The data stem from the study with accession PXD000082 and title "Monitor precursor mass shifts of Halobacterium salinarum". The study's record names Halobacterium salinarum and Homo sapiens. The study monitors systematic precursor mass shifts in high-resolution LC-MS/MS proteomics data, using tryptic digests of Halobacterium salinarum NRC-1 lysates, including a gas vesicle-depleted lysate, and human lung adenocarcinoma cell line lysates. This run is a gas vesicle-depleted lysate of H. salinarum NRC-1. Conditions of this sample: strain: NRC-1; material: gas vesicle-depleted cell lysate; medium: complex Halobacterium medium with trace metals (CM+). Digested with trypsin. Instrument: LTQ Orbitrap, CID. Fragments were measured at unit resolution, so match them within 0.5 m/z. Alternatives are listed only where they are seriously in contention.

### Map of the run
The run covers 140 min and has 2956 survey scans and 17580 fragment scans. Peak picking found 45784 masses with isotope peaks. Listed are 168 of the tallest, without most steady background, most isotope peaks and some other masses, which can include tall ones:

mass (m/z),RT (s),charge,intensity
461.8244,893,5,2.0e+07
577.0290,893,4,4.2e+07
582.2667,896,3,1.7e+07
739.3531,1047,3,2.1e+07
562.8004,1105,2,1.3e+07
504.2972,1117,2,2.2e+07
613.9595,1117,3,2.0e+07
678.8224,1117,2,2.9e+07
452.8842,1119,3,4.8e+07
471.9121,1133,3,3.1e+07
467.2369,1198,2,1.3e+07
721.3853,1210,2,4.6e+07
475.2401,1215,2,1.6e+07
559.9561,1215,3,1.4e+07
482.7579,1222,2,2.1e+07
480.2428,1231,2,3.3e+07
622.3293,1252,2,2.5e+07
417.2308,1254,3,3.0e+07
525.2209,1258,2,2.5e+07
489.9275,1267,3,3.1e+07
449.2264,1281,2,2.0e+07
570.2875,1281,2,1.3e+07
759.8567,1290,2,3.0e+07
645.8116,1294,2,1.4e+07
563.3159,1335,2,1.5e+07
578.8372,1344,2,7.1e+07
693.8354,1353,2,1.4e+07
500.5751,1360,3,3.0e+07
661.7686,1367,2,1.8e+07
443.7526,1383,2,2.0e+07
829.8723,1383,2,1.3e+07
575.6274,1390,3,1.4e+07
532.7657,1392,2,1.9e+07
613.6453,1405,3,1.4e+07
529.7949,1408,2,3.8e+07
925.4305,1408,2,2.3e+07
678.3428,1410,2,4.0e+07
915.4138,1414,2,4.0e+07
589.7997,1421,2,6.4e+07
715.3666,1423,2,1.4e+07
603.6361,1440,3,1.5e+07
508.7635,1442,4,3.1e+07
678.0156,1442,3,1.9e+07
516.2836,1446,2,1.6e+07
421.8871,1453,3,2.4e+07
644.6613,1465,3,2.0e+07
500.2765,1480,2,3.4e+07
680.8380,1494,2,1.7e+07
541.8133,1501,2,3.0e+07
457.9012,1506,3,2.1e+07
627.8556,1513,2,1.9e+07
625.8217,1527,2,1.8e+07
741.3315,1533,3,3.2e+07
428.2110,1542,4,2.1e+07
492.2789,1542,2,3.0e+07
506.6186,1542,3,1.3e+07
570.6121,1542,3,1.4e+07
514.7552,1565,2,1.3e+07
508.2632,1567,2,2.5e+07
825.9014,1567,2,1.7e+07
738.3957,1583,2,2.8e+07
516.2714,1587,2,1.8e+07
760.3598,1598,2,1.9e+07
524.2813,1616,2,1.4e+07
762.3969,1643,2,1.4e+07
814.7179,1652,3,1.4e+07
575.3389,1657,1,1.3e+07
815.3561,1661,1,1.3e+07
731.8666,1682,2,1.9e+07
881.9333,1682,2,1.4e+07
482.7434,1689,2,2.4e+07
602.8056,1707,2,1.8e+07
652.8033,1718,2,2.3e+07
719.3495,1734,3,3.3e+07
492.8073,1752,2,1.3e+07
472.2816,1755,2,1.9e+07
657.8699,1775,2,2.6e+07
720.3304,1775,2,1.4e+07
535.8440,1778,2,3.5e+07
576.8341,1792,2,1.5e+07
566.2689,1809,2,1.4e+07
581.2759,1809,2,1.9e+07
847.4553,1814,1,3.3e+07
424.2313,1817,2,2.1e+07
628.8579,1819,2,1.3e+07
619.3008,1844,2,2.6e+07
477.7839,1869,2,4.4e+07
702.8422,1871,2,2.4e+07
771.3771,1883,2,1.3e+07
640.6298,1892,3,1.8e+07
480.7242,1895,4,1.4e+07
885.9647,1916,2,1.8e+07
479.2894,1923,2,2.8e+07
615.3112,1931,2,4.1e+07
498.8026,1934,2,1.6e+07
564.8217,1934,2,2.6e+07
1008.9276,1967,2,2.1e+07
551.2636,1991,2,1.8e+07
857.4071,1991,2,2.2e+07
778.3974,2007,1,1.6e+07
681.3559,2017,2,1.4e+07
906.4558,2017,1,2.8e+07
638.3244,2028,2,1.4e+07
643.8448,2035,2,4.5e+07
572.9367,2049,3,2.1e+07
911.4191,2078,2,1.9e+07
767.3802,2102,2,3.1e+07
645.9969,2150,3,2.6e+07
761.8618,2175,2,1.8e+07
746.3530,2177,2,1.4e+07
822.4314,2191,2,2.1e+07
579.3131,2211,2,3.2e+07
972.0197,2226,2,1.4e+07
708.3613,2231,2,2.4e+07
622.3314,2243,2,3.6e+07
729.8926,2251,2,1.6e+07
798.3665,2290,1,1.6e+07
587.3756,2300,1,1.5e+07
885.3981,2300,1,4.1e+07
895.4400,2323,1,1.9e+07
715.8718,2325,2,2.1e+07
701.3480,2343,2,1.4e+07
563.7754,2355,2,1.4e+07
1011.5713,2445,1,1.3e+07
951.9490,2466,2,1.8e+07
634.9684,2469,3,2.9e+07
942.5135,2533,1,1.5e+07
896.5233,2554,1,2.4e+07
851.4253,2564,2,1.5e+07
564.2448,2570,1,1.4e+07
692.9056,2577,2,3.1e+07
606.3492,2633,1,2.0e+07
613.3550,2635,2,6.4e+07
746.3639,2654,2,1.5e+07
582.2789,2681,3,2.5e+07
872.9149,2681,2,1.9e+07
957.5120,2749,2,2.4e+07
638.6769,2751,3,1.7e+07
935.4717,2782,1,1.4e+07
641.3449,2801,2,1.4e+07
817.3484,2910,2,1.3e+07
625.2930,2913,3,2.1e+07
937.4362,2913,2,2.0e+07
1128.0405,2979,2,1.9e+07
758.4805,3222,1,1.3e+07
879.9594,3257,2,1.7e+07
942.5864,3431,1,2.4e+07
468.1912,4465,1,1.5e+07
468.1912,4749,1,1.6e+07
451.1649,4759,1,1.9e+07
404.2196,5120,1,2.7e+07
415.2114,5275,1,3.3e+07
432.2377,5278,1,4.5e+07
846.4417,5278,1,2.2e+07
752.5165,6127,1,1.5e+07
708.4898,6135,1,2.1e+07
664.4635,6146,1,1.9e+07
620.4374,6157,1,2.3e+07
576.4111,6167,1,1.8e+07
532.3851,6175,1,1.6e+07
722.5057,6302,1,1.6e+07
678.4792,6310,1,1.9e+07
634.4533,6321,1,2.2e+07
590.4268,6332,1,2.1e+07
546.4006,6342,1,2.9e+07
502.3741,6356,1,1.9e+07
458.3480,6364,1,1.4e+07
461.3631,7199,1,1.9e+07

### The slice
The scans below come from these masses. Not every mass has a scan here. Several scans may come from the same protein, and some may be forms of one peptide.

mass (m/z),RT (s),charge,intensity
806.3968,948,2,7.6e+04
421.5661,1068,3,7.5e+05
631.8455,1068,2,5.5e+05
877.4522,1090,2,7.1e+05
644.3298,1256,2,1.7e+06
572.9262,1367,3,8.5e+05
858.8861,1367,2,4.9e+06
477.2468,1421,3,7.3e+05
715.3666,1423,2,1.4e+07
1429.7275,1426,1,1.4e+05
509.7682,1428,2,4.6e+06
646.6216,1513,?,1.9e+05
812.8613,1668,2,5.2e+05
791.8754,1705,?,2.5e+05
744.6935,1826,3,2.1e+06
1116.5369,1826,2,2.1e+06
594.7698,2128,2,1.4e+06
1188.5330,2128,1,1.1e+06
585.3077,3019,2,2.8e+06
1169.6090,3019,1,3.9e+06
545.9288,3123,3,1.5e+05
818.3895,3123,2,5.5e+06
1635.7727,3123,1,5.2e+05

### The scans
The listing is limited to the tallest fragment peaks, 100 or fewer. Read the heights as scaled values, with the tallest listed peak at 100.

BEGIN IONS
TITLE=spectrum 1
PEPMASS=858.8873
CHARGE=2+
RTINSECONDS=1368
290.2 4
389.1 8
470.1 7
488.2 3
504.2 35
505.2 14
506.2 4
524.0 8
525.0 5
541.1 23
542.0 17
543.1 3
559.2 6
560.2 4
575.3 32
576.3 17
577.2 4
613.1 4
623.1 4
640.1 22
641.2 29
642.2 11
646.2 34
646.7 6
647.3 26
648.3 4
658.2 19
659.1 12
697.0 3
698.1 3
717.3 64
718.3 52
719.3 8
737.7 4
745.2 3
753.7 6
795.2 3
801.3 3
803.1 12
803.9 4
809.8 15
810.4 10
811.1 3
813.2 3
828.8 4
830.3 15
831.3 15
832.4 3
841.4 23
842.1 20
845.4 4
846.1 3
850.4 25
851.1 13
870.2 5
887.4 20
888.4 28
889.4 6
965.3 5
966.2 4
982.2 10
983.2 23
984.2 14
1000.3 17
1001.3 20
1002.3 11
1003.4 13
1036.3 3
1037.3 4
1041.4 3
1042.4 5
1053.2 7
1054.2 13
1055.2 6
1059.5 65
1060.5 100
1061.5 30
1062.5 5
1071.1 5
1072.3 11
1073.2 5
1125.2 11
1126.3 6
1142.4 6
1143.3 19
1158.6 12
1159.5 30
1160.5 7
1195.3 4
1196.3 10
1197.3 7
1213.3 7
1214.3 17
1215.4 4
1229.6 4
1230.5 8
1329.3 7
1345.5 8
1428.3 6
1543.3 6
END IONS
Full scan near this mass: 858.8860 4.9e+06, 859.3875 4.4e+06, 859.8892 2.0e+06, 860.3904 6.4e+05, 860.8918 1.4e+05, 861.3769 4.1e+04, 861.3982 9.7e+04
Assignments: y2 = 290.2 | y3 = 389.1 | y4 = 504.2 | y5 = 575.3 | y6 = 646.2 | y7 = 717.3 | y9 = 887.4 | y11 = 1059.5 | y12 = 1158.6 | y13 = 1229.6 | b4 = 488.2 | b5 = 559.2 | b6 = 658.2 | b10 = 1000.3 | b12 = 1142.4 | y11-H2O = 1041.4 | y11-NH3 = 1042.4 | b4-H2O = 470.1 | b5-H2O = 541.1 | b6-H2O = 640.1 | b6-NH3 = 641.2 | b8-NH3 = 813.2 | b9-NH3 = 870.2 | b8 or y8 = 830.3 | y4 M+1 = 505.2 | b6-NH3 M+1 = 642.2
Putative peptide: ENEDAVGDGIAAADVDR
Probability: 99%
Could also be: -
Protein: Aldehyde reductase (yafB, Q9HS02)

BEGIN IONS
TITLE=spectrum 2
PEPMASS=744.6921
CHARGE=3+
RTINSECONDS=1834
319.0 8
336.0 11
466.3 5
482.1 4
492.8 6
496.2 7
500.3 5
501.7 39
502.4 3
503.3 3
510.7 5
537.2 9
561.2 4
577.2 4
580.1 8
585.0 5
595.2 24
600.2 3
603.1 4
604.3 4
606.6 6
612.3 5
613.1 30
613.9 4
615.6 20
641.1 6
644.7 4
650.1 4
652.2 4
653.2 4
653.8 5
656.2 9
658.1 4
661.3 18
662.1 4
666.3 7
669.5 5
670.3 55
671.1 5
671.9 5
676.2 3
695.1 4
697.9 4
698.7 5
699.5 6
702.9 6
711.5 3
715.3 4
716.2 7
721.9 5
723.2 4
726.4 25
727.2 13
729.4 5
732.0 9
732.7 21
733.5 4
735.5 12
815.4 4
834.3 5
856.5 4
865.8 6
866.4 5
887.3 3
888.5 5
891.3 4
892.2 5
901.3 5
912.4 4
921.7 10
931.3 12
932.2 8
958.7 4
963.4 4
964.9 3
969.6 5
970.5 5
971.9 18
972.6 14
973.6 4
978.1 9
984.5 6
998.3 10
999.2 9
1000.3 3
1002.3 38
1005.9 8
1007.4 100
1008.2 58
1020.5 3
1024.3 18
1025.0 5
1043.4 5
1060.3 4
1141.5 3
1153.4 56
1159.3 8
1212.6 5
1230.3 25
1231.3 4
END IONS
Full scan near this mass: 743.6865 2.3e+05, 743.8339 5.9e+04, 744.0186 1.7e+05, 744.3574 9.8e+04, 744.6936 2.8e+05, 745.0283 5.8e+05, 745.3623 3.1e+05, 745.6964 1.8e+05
Assignments: y5 = 604.3 | y9 = 1002.3 | y9++ = 501.7 | y10++ = 537.2 | b11++ = 580.1
Putative peptide: VWTSELGDGDVAPATEQSLEK
Probability: 99%
Could also be: -
Protein: Aldehyde reductase (yafB, Q9HS02)

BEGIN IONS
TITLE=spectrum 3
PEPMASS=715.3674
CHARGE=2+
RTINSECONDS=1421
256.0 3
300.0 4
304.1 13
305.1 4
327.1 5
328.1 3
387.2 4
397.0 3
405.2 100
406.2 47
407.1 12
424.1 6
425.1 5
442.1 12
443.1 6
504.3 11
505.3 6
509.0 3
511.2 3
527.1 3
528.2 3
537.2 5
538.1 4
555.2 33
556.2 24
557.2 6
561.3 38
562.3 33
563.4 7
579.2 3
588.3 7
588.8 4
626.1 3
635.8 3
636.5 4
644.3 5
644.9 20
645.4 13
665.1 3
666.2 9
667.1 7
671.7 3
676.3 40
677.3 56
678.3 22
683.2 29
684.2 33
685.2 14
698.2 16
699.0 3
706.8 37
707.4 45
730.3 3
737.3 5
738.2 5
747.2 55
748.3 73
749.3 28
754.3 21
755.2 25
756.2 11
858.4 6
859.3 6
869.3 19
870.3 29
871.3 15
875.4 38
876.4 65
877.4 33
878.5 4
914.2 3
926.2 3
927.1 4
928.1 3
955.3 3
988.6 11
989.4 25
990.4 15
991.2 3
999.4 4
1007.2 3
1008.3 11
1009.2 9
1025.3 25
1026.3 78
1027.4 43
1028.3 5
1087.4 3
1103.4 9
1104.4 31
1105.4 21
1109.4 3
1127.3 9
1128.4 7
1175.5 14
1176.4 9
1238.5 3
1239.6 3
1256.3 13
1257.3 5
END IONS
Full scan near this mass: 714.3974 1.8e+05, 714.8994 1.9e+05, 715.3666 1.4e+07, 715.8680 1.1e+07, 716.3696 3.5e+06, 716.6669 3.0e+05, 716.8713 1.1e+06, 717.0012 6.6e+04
Assignments: y2 = 304.1 | y3 = 405.2 | y4 = 504.3 | y5 = 561.3 | y6 = 676.3 | y7 = 747.2 | y8 = 875.4 | y9 = 988.6 | y10 = 1103.4 | b3 = 256.0 | b4 = 327.1 | b5 = 442.1 | b6 = 555.2 | b7 = 683.2 | b8 = 754.3 | b9 = 869.3 | b11 = 1025.3 | y3-H2O = 387.2 | y7-NH3 = 730.3 | b5-H2O = 424.1 | b6-H2O = 537.2 | b7-NH3 = 666.2 | b8-NH3 = 737.3 | b11-NH3 = 1008.3 | b12-NH3 = 1109.4 | b13-NH3 = 1238.5 | b11-NH3 M+1 = 1009.2
Putative peptide: AALADLQADGVTER
Probability: 99%
Could also be: -
Protein: Aldehyde reductase (yafB, Q9HS02)

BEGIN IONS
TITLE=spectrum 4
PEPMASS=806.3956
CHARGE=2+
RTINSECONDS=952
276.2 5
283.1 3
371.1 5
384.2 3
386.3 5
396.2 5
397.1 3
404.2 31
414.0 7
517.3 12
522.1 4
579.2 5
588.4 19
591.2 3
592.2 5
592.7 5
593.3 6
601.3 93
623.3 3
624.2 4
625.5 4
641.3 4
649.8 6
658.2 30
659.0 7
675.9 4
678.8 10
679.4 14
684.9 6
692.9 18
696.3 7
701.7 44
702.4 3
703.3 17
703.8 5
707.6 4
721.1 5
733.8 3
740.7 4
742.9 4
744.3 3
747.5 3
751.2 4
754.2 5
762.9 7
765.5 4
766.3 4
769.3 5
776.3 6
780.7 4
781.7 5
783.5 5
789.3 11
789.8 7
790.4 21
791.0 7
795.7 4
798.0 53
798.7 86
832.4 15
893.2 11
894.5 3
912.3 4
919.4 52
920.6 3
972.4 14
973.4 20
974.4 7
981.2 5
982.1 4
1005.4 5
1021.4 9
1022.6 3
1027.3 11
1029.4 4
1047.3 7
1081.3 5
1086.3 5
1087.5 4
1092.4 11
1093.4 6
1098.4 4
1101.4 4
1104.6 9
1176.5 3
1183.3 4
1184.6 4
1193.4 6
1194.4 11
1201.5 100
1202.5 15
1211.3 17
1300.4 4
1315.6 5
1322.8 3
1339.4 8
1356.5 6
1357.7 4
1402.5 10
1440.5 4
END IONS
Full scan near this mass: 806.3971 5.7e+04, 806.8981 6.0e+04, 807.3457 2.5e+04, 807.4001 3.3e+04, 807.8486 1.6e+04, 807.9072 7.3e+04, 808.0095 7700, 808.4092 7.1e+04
Assignments: no assignments
Putative peptide: none found

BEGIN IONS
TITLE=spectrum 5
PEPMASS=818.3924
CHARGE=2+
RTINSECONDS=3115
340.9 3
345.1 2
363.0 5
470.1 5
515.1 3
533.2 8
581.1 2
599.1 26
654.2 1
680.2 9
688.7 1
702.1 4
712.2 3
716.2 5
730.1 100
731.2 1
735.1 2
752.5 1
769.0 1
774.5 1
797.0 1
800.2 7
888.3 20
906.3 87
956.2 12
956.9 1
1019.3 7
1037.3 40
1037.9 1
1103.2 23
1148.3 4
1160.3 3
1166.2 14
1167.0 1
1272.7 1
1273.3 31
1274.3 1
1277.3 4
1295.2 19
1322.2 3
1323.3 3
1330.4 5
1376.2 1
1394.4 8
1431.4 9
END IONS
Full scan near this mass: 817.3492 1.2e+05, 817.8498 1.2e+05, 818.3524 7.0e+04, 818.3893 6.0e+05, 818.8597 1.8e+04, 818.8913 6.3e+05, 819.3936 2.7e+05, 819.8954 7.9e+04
Assignments: y3 = 363.0 | y5 = 533.2 | y6 = 680.2 | y8 = 906.3 | y9 = 1037.3 | y10 = 1166.2 | y11 = 1295.2 | y12 = 1394.4 | b4 = 340.9 | b5 = 470.1 | b6 = 599.1 | b7 = 730.1 | b9 = 956.2 | b10 = 1103.2 | b11 = 1160.3 | b12 = 1273.3 | b13 = 1330.4 | b14 = 1431.4 | y5-H2O = 515.1 | y8-H2O = 888.3 | y9-H2O = 1019.3 | y10-H2O = 1148.3 | y11-H2O = 1277.3 | b6-H2O = 581.1 | b7-H2O = 712.2 | a7 = 702.1 | b7 M+1 = 731.2 | b12 M+1 = 1274.3
Putative peptide: AAVVEEMPEFGLGTW
Probability: 99%
Could also be: -
Protein: Aldehyde reductase (yafB, Q9HS02)

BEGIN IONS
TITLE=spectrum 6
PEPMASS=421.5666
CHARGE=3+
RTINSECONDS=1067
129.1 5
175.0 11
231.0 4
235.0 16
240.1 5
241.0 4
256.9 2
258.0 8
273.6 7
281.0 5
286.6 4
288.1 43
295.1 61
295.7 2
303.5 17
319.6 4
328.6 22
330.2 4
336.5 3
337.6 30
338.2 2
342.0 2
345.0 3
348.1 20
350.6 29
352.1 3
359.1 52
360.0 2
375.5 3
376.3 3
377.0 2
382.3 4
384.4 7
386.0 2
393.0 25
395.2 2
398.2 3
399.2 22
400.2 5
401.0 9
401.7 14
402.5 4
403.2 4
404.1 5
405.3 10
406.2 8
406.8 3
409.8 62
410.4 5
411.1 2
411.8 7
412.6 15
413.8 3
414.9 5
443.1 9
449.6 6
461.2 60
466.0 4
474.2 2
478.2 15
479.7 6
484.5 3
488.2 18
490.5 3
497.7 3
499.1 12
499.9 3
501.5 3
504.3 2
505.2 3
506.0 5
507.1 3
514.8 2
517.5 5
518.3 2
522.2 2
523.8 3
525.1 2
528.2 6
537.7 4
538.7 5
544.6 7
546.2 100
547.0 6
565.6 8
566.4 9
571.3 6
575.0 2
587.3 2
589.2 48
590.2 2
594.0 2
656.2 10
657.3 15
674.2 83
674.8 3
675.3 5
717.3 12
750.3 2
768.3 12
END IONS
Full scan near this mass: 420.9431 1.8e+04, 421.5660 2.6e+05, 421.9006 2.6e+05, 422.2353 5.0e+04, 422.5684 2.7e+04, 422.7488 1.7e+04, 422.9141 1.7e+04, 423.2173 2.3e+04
Assignments: y1 = 175.0 | y2 = 288.1 | y4 = 546.2 | y5 = 674.2 | y5++ = 337.6 | y6++ = 401.7 | b2 = 235.0 | b3 = 348.1 | b4 = 461.2 | b5 = 589.2 | b5++ = 295.1 | b6 = 717.3 | b6++ = 359.1 | b8++ = 488.2 | y3-H2O = 399.2 | y5-H2O = 656.2 | y5-H2O++ = 328.6 | b4-H2O = 443.1 | b5 M+1 = 590.2
Putative peptide: HPLLQQEELR
Probability: 99%
Could also be: -
Protein: Aldehyde reductase (yafB, Q9HS02)

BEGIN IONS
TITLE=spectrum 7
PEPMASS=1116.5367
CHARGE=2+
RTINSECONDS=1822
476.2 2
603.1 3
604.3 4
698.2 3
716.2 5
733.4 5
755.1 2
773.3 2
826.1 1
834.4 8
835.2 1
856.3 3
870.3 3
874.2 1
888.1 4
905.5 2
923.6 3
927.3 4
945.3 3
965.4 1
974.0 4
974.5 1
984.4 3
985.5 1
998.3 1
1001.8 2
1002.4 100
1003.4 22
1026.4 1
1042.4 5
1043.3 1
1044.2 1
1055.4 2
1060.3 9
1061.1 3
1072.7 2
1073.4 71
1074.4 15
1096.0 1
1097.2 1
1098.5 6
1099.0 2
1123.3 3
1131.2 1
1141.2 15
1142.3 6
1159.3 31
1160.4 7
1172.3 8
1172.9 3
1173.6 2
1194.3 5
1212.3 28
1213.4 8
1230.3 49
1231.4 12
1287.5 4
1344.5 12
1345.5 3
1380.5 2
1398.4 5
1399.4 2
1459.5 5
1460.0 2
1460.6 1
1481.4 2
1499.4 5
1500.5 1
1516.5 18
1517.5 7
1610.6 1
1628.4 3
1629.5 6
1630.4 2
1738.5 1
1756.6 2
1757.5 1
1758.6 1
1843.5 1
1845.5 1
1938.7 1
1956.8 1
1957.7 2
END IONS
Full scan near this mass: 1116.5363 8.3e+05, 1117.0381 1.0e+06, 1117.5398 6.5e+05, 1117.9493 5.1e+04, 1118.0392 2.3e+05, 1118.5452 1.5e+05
Assignments: y4 = 476.2 | y5 = 604.3 | y6 = 733.4 | y7 = 834.4 | y9 = 1002.4 | y10 = 1073.4 | y11 = 1172.3 | y12 = 1287.5 | y13 = 1344.5 | y14 = 1459.5 | y15 = 1516.5 | y16 = 1629.5 | y18++ = 923.6 | y19++ = 974.0 | b5 = 603.1 | b8 = 888.1 | b9 = 945.3 | b10 = 1060.3 | b11 = 1159.3 | b12 = 1230.3 | b14 = 1398.4 | b16 = 1628.4 | b17 = 1756.6 | y9-H2O = 984.4 | b6-H2O = 698.2 | b8-H2O = 870.3 | b9-H2O = 927.3 | b10-H2O = 1042.4 | b11-H2O = 1141.2 | b12-H2O = 1212.3 | y7 M+1 = 835.2 | y9-H2O M+1 = 985.5 | y9 M+1 = 1003.4 | b10-H2O M+1 = 1043.3 | b10 M+1 = 1061.1 | y10 M+1 = 1074.4 | b11-H2O M+1 = 1142.3 | b11 M+1 = 1160.4 | b12-H2O M+1 = 1213.4 | b12 M+1 = 1231.4 | y13 M+1 = 1345.5 | b14 M+1 = 1399.4 | y15 M+1 = 1517.5 | y16 M+1 = 1630.4 | b17 M+1 = 1757.5
Putative peptide: VWTSELGDGDVAPATEQSLEK
Probability: 99%
Could also be: -
Protein: Aldehyde reductase (yafB, Q9HS02)

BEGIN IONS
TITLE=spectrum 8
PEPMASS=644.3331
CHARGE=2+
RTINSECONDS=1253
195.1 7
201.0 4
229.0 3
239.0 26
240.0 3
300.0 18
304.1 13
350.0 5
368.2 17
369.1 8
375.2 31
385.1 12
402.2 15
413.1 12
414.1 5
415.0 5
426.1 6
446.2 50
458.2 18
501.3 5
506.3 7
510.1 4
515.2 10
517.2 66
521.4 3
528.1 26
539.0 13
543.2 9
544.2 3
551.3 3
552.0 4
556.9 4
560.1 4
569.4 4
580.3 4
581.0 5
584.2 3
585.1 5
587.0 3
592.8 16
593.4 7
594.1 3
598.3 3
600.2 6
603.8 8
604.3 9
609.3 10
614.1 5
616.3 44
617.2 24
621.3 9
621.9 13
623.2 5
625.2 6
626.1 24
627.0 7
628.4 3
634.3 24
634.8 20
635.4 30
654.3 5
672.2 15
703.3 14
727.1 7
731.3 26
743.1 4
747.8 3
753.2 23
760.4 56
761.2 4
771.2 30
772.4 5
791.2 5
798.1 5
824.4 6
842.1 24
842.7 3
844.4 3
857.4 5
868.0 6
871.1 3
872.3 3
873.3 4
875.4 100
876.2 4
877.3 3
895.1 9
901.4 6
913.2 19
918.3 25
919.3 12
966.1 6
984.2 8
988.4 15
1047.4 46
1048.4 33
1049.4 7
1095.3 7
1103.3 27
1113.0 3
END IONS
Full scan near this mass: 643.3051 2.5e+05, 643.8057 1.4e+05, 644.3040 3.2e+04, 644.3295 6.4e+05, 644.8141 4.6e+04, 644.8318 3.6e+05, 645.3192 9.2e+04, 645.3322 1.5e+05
Assignments: y2 = 304.1 | y3 = 375.2 | y4 = 446.2 | y5 = 517.2 | y6 = 616.3 | y7 = 703.3 | y8 = 760.4 | y9 = 875.4 | y10 = 988.4 | y11 = 1103.3 | b3 = 300.0 | b4 = 413.1 | b5 = 528.1 | b6 = 585.1 | b7 = 672.2 | b8 = 771.2 | b10 = 913.2 | y6-H2O = 598.3 | y9-H2O = 857.4 | b5-H2O = 510.1 | b7-H2O = 654.3 | b8-H2O = 753.2 | b9-H2O = 824.4 | a4 = 385.1 | p-H2O++ = 635.4 | y6 M+1 = 617.2 | b8 M+1 = 772.4 | y9 M+1 = 876.2
Putative peptide: LADIDGSVAAAER
Probability: 99%
Could also be: -
Protein: Triosephosphate isomerase (tpiA, Q9HQS4)

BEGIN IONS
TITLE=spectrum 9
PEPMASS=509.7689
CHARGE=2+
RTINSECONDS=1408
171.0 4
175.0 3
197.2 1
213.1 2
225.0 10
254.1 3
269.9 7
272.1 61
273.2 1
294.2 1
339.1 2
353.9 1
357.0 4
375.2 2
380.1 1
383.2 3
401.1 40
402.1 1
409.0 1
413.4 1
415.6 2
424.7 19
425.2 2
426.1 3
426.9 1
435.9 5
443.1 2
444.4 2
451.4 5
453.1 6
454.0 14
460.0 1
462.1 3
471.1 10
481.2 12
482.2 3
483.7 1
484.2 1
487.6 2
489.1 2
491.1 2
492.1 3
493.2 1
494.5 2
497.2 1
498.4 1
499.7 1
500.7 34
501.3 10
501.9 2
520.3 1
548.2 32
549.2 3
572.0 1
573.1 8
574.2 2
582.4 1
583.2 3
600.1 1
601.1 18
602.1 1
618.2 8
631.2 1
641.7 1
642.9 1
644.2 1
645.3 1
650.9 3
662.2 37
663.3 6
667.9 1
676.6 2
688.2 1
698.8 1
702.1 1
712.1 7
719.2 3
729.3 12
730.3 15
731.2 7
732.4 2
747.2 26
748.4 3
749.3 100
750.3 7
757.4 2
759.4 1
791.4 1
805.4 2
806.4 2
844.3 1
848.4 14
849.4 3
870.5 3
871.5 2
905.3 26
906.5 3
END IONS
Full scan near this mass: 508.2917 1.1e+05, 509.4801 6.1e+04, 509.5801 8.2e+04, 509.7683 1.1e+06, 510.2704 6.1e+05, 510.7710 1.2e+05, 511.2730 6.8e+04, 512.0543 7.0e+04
Assignments: y1 = 175.0 | y2 = 272.1 | y3 = 401.1 | y4 = 548.2 | y5 = 662.2 | y6 = 749.3 | y7 = 848.4 | y7++ = 424.7 | y8 = 905.3 | b2 = 171.0 | b4 = 357.0 | b5 = 471.1 | b6 = 618.2 | b7 = 747.2 | y2-H2O = 254.1 | y3-H2O = 383.2 | b4-H2O = 339.1 | b7-H2O = 729.3 | b7-NH3 = 730.3 | p-H2O++ = 500.7 | y3 M+1 = 402.1 | y4 M+1 = 549.2 | y5 M+1 = 663.3 | b7 M+1 = 748.4 | y6 M+1 = 750.3 | y7 M+1 = 849.4 | y8 M+1 = 906.5
Putative peptide: IGVSNFEPR
Probability: 99%
Could also be: -
Protein: Aldehyde reductase (yafB, Q9HS02)

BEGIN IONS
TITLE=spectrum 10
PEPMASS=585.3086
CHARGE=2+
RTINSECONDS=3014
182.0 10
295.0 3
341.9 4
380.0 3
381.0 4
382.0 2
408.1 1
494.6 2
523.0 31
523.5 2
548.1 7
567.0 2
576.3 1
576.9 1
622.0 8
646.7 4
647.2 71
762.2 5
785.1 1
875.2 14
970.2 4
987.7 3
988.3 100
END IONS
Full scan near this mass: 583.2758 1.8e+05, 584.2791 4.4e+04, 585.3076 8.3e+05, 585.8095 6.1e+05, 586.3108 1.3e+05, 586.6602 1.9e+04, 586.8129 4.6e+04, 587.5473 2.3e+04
Assignments: y1 = 182.0 | y2 = 295.0 | y3 = 408.1 | y4 = 523.0 | y5 = 622.0 | b5 = 548.1 | b6 = 647.2 | b7 = 762.2 | b8 = 875.2 | b9 = 988.3 | b9-H2O = 970.2
Putative peptide: LGVDYVDLLY
Probability: 99%
Could also be: -
Protein: Aldehyde reductase (yafB, Q9HS02)

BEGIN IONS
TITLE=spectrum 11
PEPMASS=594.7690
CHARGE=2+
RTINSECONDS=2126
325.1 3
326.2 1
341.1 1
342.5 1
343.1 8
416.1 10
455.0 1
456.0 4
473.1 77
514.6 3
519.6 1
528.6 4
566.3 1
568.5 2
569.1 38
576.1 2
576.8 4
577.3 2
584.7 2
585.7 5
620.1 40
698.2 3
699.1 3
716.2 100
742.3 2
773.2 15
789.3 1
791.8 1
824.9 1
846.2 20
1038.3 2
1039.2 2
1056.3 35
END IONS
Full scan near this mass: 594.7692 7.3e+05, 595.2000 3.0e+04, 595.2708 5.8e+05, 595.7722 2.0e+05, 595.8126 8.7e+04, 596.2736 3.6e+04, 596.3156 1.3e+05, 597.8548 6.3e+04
Assignments: y3 = 416.1 | y4 = 473.1 | y5 = 620.1 | y7 = 846.2 | b3 = 343.1 | b5 = 569.1 | b6 = 716.2 | b7 = 773.2 | b9 = 1056.3 | y4-NH3 = 456.0 | b3-H2O = 325.1 | b6-H2O = 698.2 | b6-NH3 = 699.1 | b9-H2O = 1038.3 | p-H2O++ = 585.7
Putative peptide: QVDPEFGPWN
Probability: 99%
Could also be: -
Protein: Aldehyde reductase (yafB, Q9HS02)

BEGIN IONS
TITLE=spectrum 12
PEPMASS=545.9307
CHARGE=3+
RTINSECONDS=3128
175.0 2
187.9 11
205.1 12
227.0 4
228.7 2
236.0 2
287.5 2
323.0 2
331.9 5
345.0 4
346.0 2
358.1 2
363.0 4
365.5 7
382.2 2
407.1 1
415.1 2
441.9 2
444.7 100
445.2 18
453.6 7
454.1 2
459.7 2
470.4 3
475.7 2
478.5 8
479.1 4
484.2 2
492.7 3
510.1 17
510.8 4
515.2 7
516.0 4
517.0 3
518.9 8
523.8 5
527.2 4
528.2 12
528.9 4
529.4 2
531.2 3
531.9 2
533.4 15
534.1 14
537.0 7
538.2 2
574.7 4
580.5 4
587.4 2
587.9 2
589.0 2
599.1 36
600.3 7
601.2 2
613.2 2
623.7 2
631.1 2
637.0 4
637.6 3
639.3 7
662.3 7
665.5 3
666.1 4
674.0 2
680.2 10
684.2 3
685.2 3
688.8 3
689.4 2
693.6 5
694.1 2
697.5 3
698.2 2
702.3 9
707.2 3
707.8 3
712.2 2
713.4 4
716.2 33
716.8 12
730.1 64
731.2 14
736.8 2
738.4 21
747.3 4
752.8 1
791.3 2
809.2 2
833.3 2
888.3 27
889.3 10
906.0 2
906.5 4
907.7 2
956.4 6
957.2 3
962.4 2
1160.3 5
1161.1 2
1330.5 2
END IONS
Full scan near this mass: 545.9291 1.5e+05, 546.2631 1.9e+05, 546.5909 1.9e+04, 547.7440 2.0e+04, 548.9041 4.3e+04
The same neutral mass as scan 5, in a different charge state and at about the same time. The peaks in common include that scan's b6, b7, b9, y3, y5, y6 and y8.
Assignments: y1 = 205.1 | y3 = 363.0 | y5 = 533.4 | y6 = 680.2 | y8 = 906.5 | b6 = 599.1 | b7 = 730.1 | b9 = 956.4 | b14++ = 716.2 | y5-H2O = 515.2 | y6-H2O = 662.3 | y8-H2O = 888.3 | y9-H2O++ = 510.1 | y13-H2O++ = 738.4 | a7 = 702.3 | b6 M+1 = 600.3 | b7 M+1 = 731.2 | y8-H2O M+1 = 889.3 | y8 M+1 = 907.7 | b9 M+1 = 957.2
Putative peptide: AAVVEEMPEFGLGTW
Probability: 99%
Could also be: -
Protein: Aldehyde reductase (yafB, Q9HS02)

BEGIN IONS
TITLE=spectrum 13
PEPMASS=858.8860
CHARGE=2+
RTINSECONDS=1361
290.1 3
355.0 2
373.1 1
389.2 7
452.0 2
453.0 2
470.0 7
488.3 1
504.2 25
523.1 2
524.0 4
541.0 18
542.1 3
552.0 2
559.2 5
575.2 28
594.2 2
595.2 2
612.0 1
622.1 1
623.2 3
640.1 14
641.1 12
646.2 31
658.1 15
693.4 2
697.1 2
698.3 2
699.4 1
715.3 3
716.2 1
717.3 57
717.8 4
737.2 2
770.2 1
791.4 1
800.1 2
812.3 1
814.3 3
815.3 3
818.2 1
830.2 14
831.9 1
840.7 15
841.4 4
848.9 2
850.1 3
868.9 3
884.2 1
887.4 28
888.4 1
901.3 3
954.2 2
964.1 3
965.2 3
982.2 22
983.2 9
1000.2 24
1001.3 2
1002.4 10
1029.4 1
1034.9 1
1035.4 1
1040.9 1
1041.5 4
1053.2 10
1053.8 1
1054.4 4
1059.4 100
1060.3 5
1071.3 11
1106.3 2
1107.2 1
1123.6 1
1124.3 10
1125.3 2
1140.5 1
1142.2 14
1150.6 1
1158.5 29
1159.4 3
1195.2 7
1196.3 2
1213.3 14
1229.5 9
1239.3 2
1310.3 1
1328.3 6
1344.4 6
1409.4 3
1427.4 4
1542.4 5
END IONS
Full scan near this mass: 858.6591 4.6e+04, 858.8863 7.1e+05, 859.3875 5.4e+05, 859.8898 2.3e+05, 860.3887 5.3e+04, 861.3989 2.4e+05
Same precursor as scan 1 and at about the same time. Shared peaks include that scan's y4, y5, y6, y7, y9, y11, y12 and y13.
Assignments: y2 = 290.1 | y3 = 389.2 | y4 = 504.2 | y5 = 575.2 | y6 = 646.2 | y7 = 717.3 | y9 = 887.4 | y10 = 1002.4 | y11 = 1059.4 | y12 = 1158.5 | y13 = 1229.5 | y14 = 1344.4 | y15++ = 737.2 | b5 = 559.2 | b6 = 658.1 | b7 = 715.3 | b8 = 830.2 | b10 = 1000.2 | b11 = 1071.3 | b12 = 1142.2 | b13 = 1213.3 | b14 = 1328.3 | b15 = 1427.4 | b16 = 1542.4 | y11-H2O = 1041.5 | b4-H2O = 470.0 | b5-H2O = 541.0 | b6-H2O = 640.1 | b10-H2O = 982.2 | b11-H2O = 1053.2 | b12-H2O = 1124.3 | b15-H2O = 1409.4 | b7 M+1 = 716.2 | y9 M+1 = 888.4 | b10-H2O M+1 = 983.2 | b10 M+1 = 1001.3 | y11 M+1 = 1060.3 | y12 M+1 = 1159.4
Putative peptide: ENEDAVGDGIAAADVDR
Probability: 99%
Could also be: -
Protein: Aldehyde reductase (yafB, Q9HS02)

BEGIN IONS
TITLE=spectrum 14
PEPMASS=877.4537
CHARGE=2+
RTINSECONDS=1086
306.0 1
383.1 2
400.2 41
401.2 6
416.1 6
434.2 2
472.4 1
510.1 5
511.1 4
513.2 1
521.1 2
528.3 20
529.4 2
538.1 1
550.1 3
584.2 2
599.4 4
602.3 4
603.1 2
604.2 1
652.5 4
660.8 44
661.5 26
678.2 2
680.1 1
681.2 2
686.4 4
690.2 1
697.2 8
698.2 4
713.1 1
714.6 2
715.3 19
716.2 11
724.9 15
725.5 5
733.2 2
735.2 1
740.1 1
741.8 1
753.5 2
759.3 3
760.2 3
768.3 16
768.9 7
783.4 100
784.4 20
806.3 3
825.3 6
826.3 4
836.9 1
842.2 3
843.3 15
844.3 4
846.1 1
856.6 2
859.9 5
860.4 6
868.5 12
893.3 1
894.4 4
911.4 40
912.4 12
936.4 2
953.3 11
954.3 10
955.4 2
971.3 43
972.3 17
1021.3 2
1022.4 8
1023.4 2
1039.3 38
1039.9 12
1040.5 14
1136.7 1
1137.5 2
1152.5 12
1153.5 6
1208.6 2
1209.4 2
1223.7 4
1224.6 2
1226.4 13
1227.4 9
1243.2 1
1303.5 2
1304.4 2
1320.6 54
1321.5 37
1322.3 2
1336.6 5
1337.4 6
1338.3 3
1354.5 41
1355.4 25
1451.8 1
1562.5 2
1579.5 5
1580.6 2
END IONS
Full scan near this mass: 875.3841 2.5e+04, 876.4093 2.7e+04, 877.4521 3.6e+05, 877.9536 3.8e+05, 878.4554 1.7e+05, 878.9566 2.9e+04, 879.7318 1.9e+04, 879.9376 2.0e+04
Assignments: no assignments
Putative peptide: no confident match

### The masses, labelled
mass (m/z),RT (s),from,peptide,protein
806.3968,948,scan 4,unassigned,-
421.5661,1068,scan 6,HPLLQQEELR,yafB
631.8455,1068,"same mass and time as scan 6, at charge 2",HPLLQQEELR,yafB
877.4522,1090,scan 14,unassigned,-
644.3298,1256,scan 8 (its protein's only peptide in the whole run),LADIDGSVAAAER,tpiA (rests on one peptide)
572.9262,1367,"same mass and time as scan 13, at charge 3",ENEDAVGDGIAAADVDR,yafB
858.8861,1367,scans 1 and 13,ENEDAVGDGIAAADVDR,yafB
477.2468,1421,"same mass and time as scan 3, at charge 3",AALADLQADGVTER,yafB
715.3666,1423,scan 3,AALADLQADGVTER,yafB
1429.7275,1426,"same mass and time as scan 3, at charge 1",AALADLQADGVTER,yafB
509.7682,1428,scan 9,IGVSNFEPR,yafB
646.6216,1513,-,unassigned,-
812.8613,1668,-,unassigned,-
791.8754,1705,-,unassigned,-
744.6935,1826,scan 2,VWTSELGDGDVAPATEQSLEK,yafB
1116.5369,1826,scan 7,VWTSELGDGDVAPATEQSLEK,yafB
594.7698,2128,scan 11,QVDPEFGPWN,yafB
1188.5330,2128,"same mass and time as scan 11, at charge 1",QVDPEFGPWN,yafB
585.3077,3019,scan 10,LGVDYVDLLY,yafB
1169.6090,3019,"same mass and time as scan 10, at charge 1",LGVDYVDLLY,yafB
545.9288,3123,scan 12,AAVVEEMPEFGLGTW,yafB
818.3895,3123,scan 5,AAVVEEMPEFGLGTW,yafB
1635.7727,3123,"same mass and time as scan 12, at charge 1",AAVVEEMPEFGLGTW,yafB

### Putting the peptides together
- Scans 1, 2, 3, 5, 6, 7, 9, 10, 11, 12 and 13: 8 peptides of Aldehyde reductase (yafB, Q9HS02). These scans cover residues 11-25, 55-71, 80-110, 125-147, 168-177 and 268-277 of its 277 residues.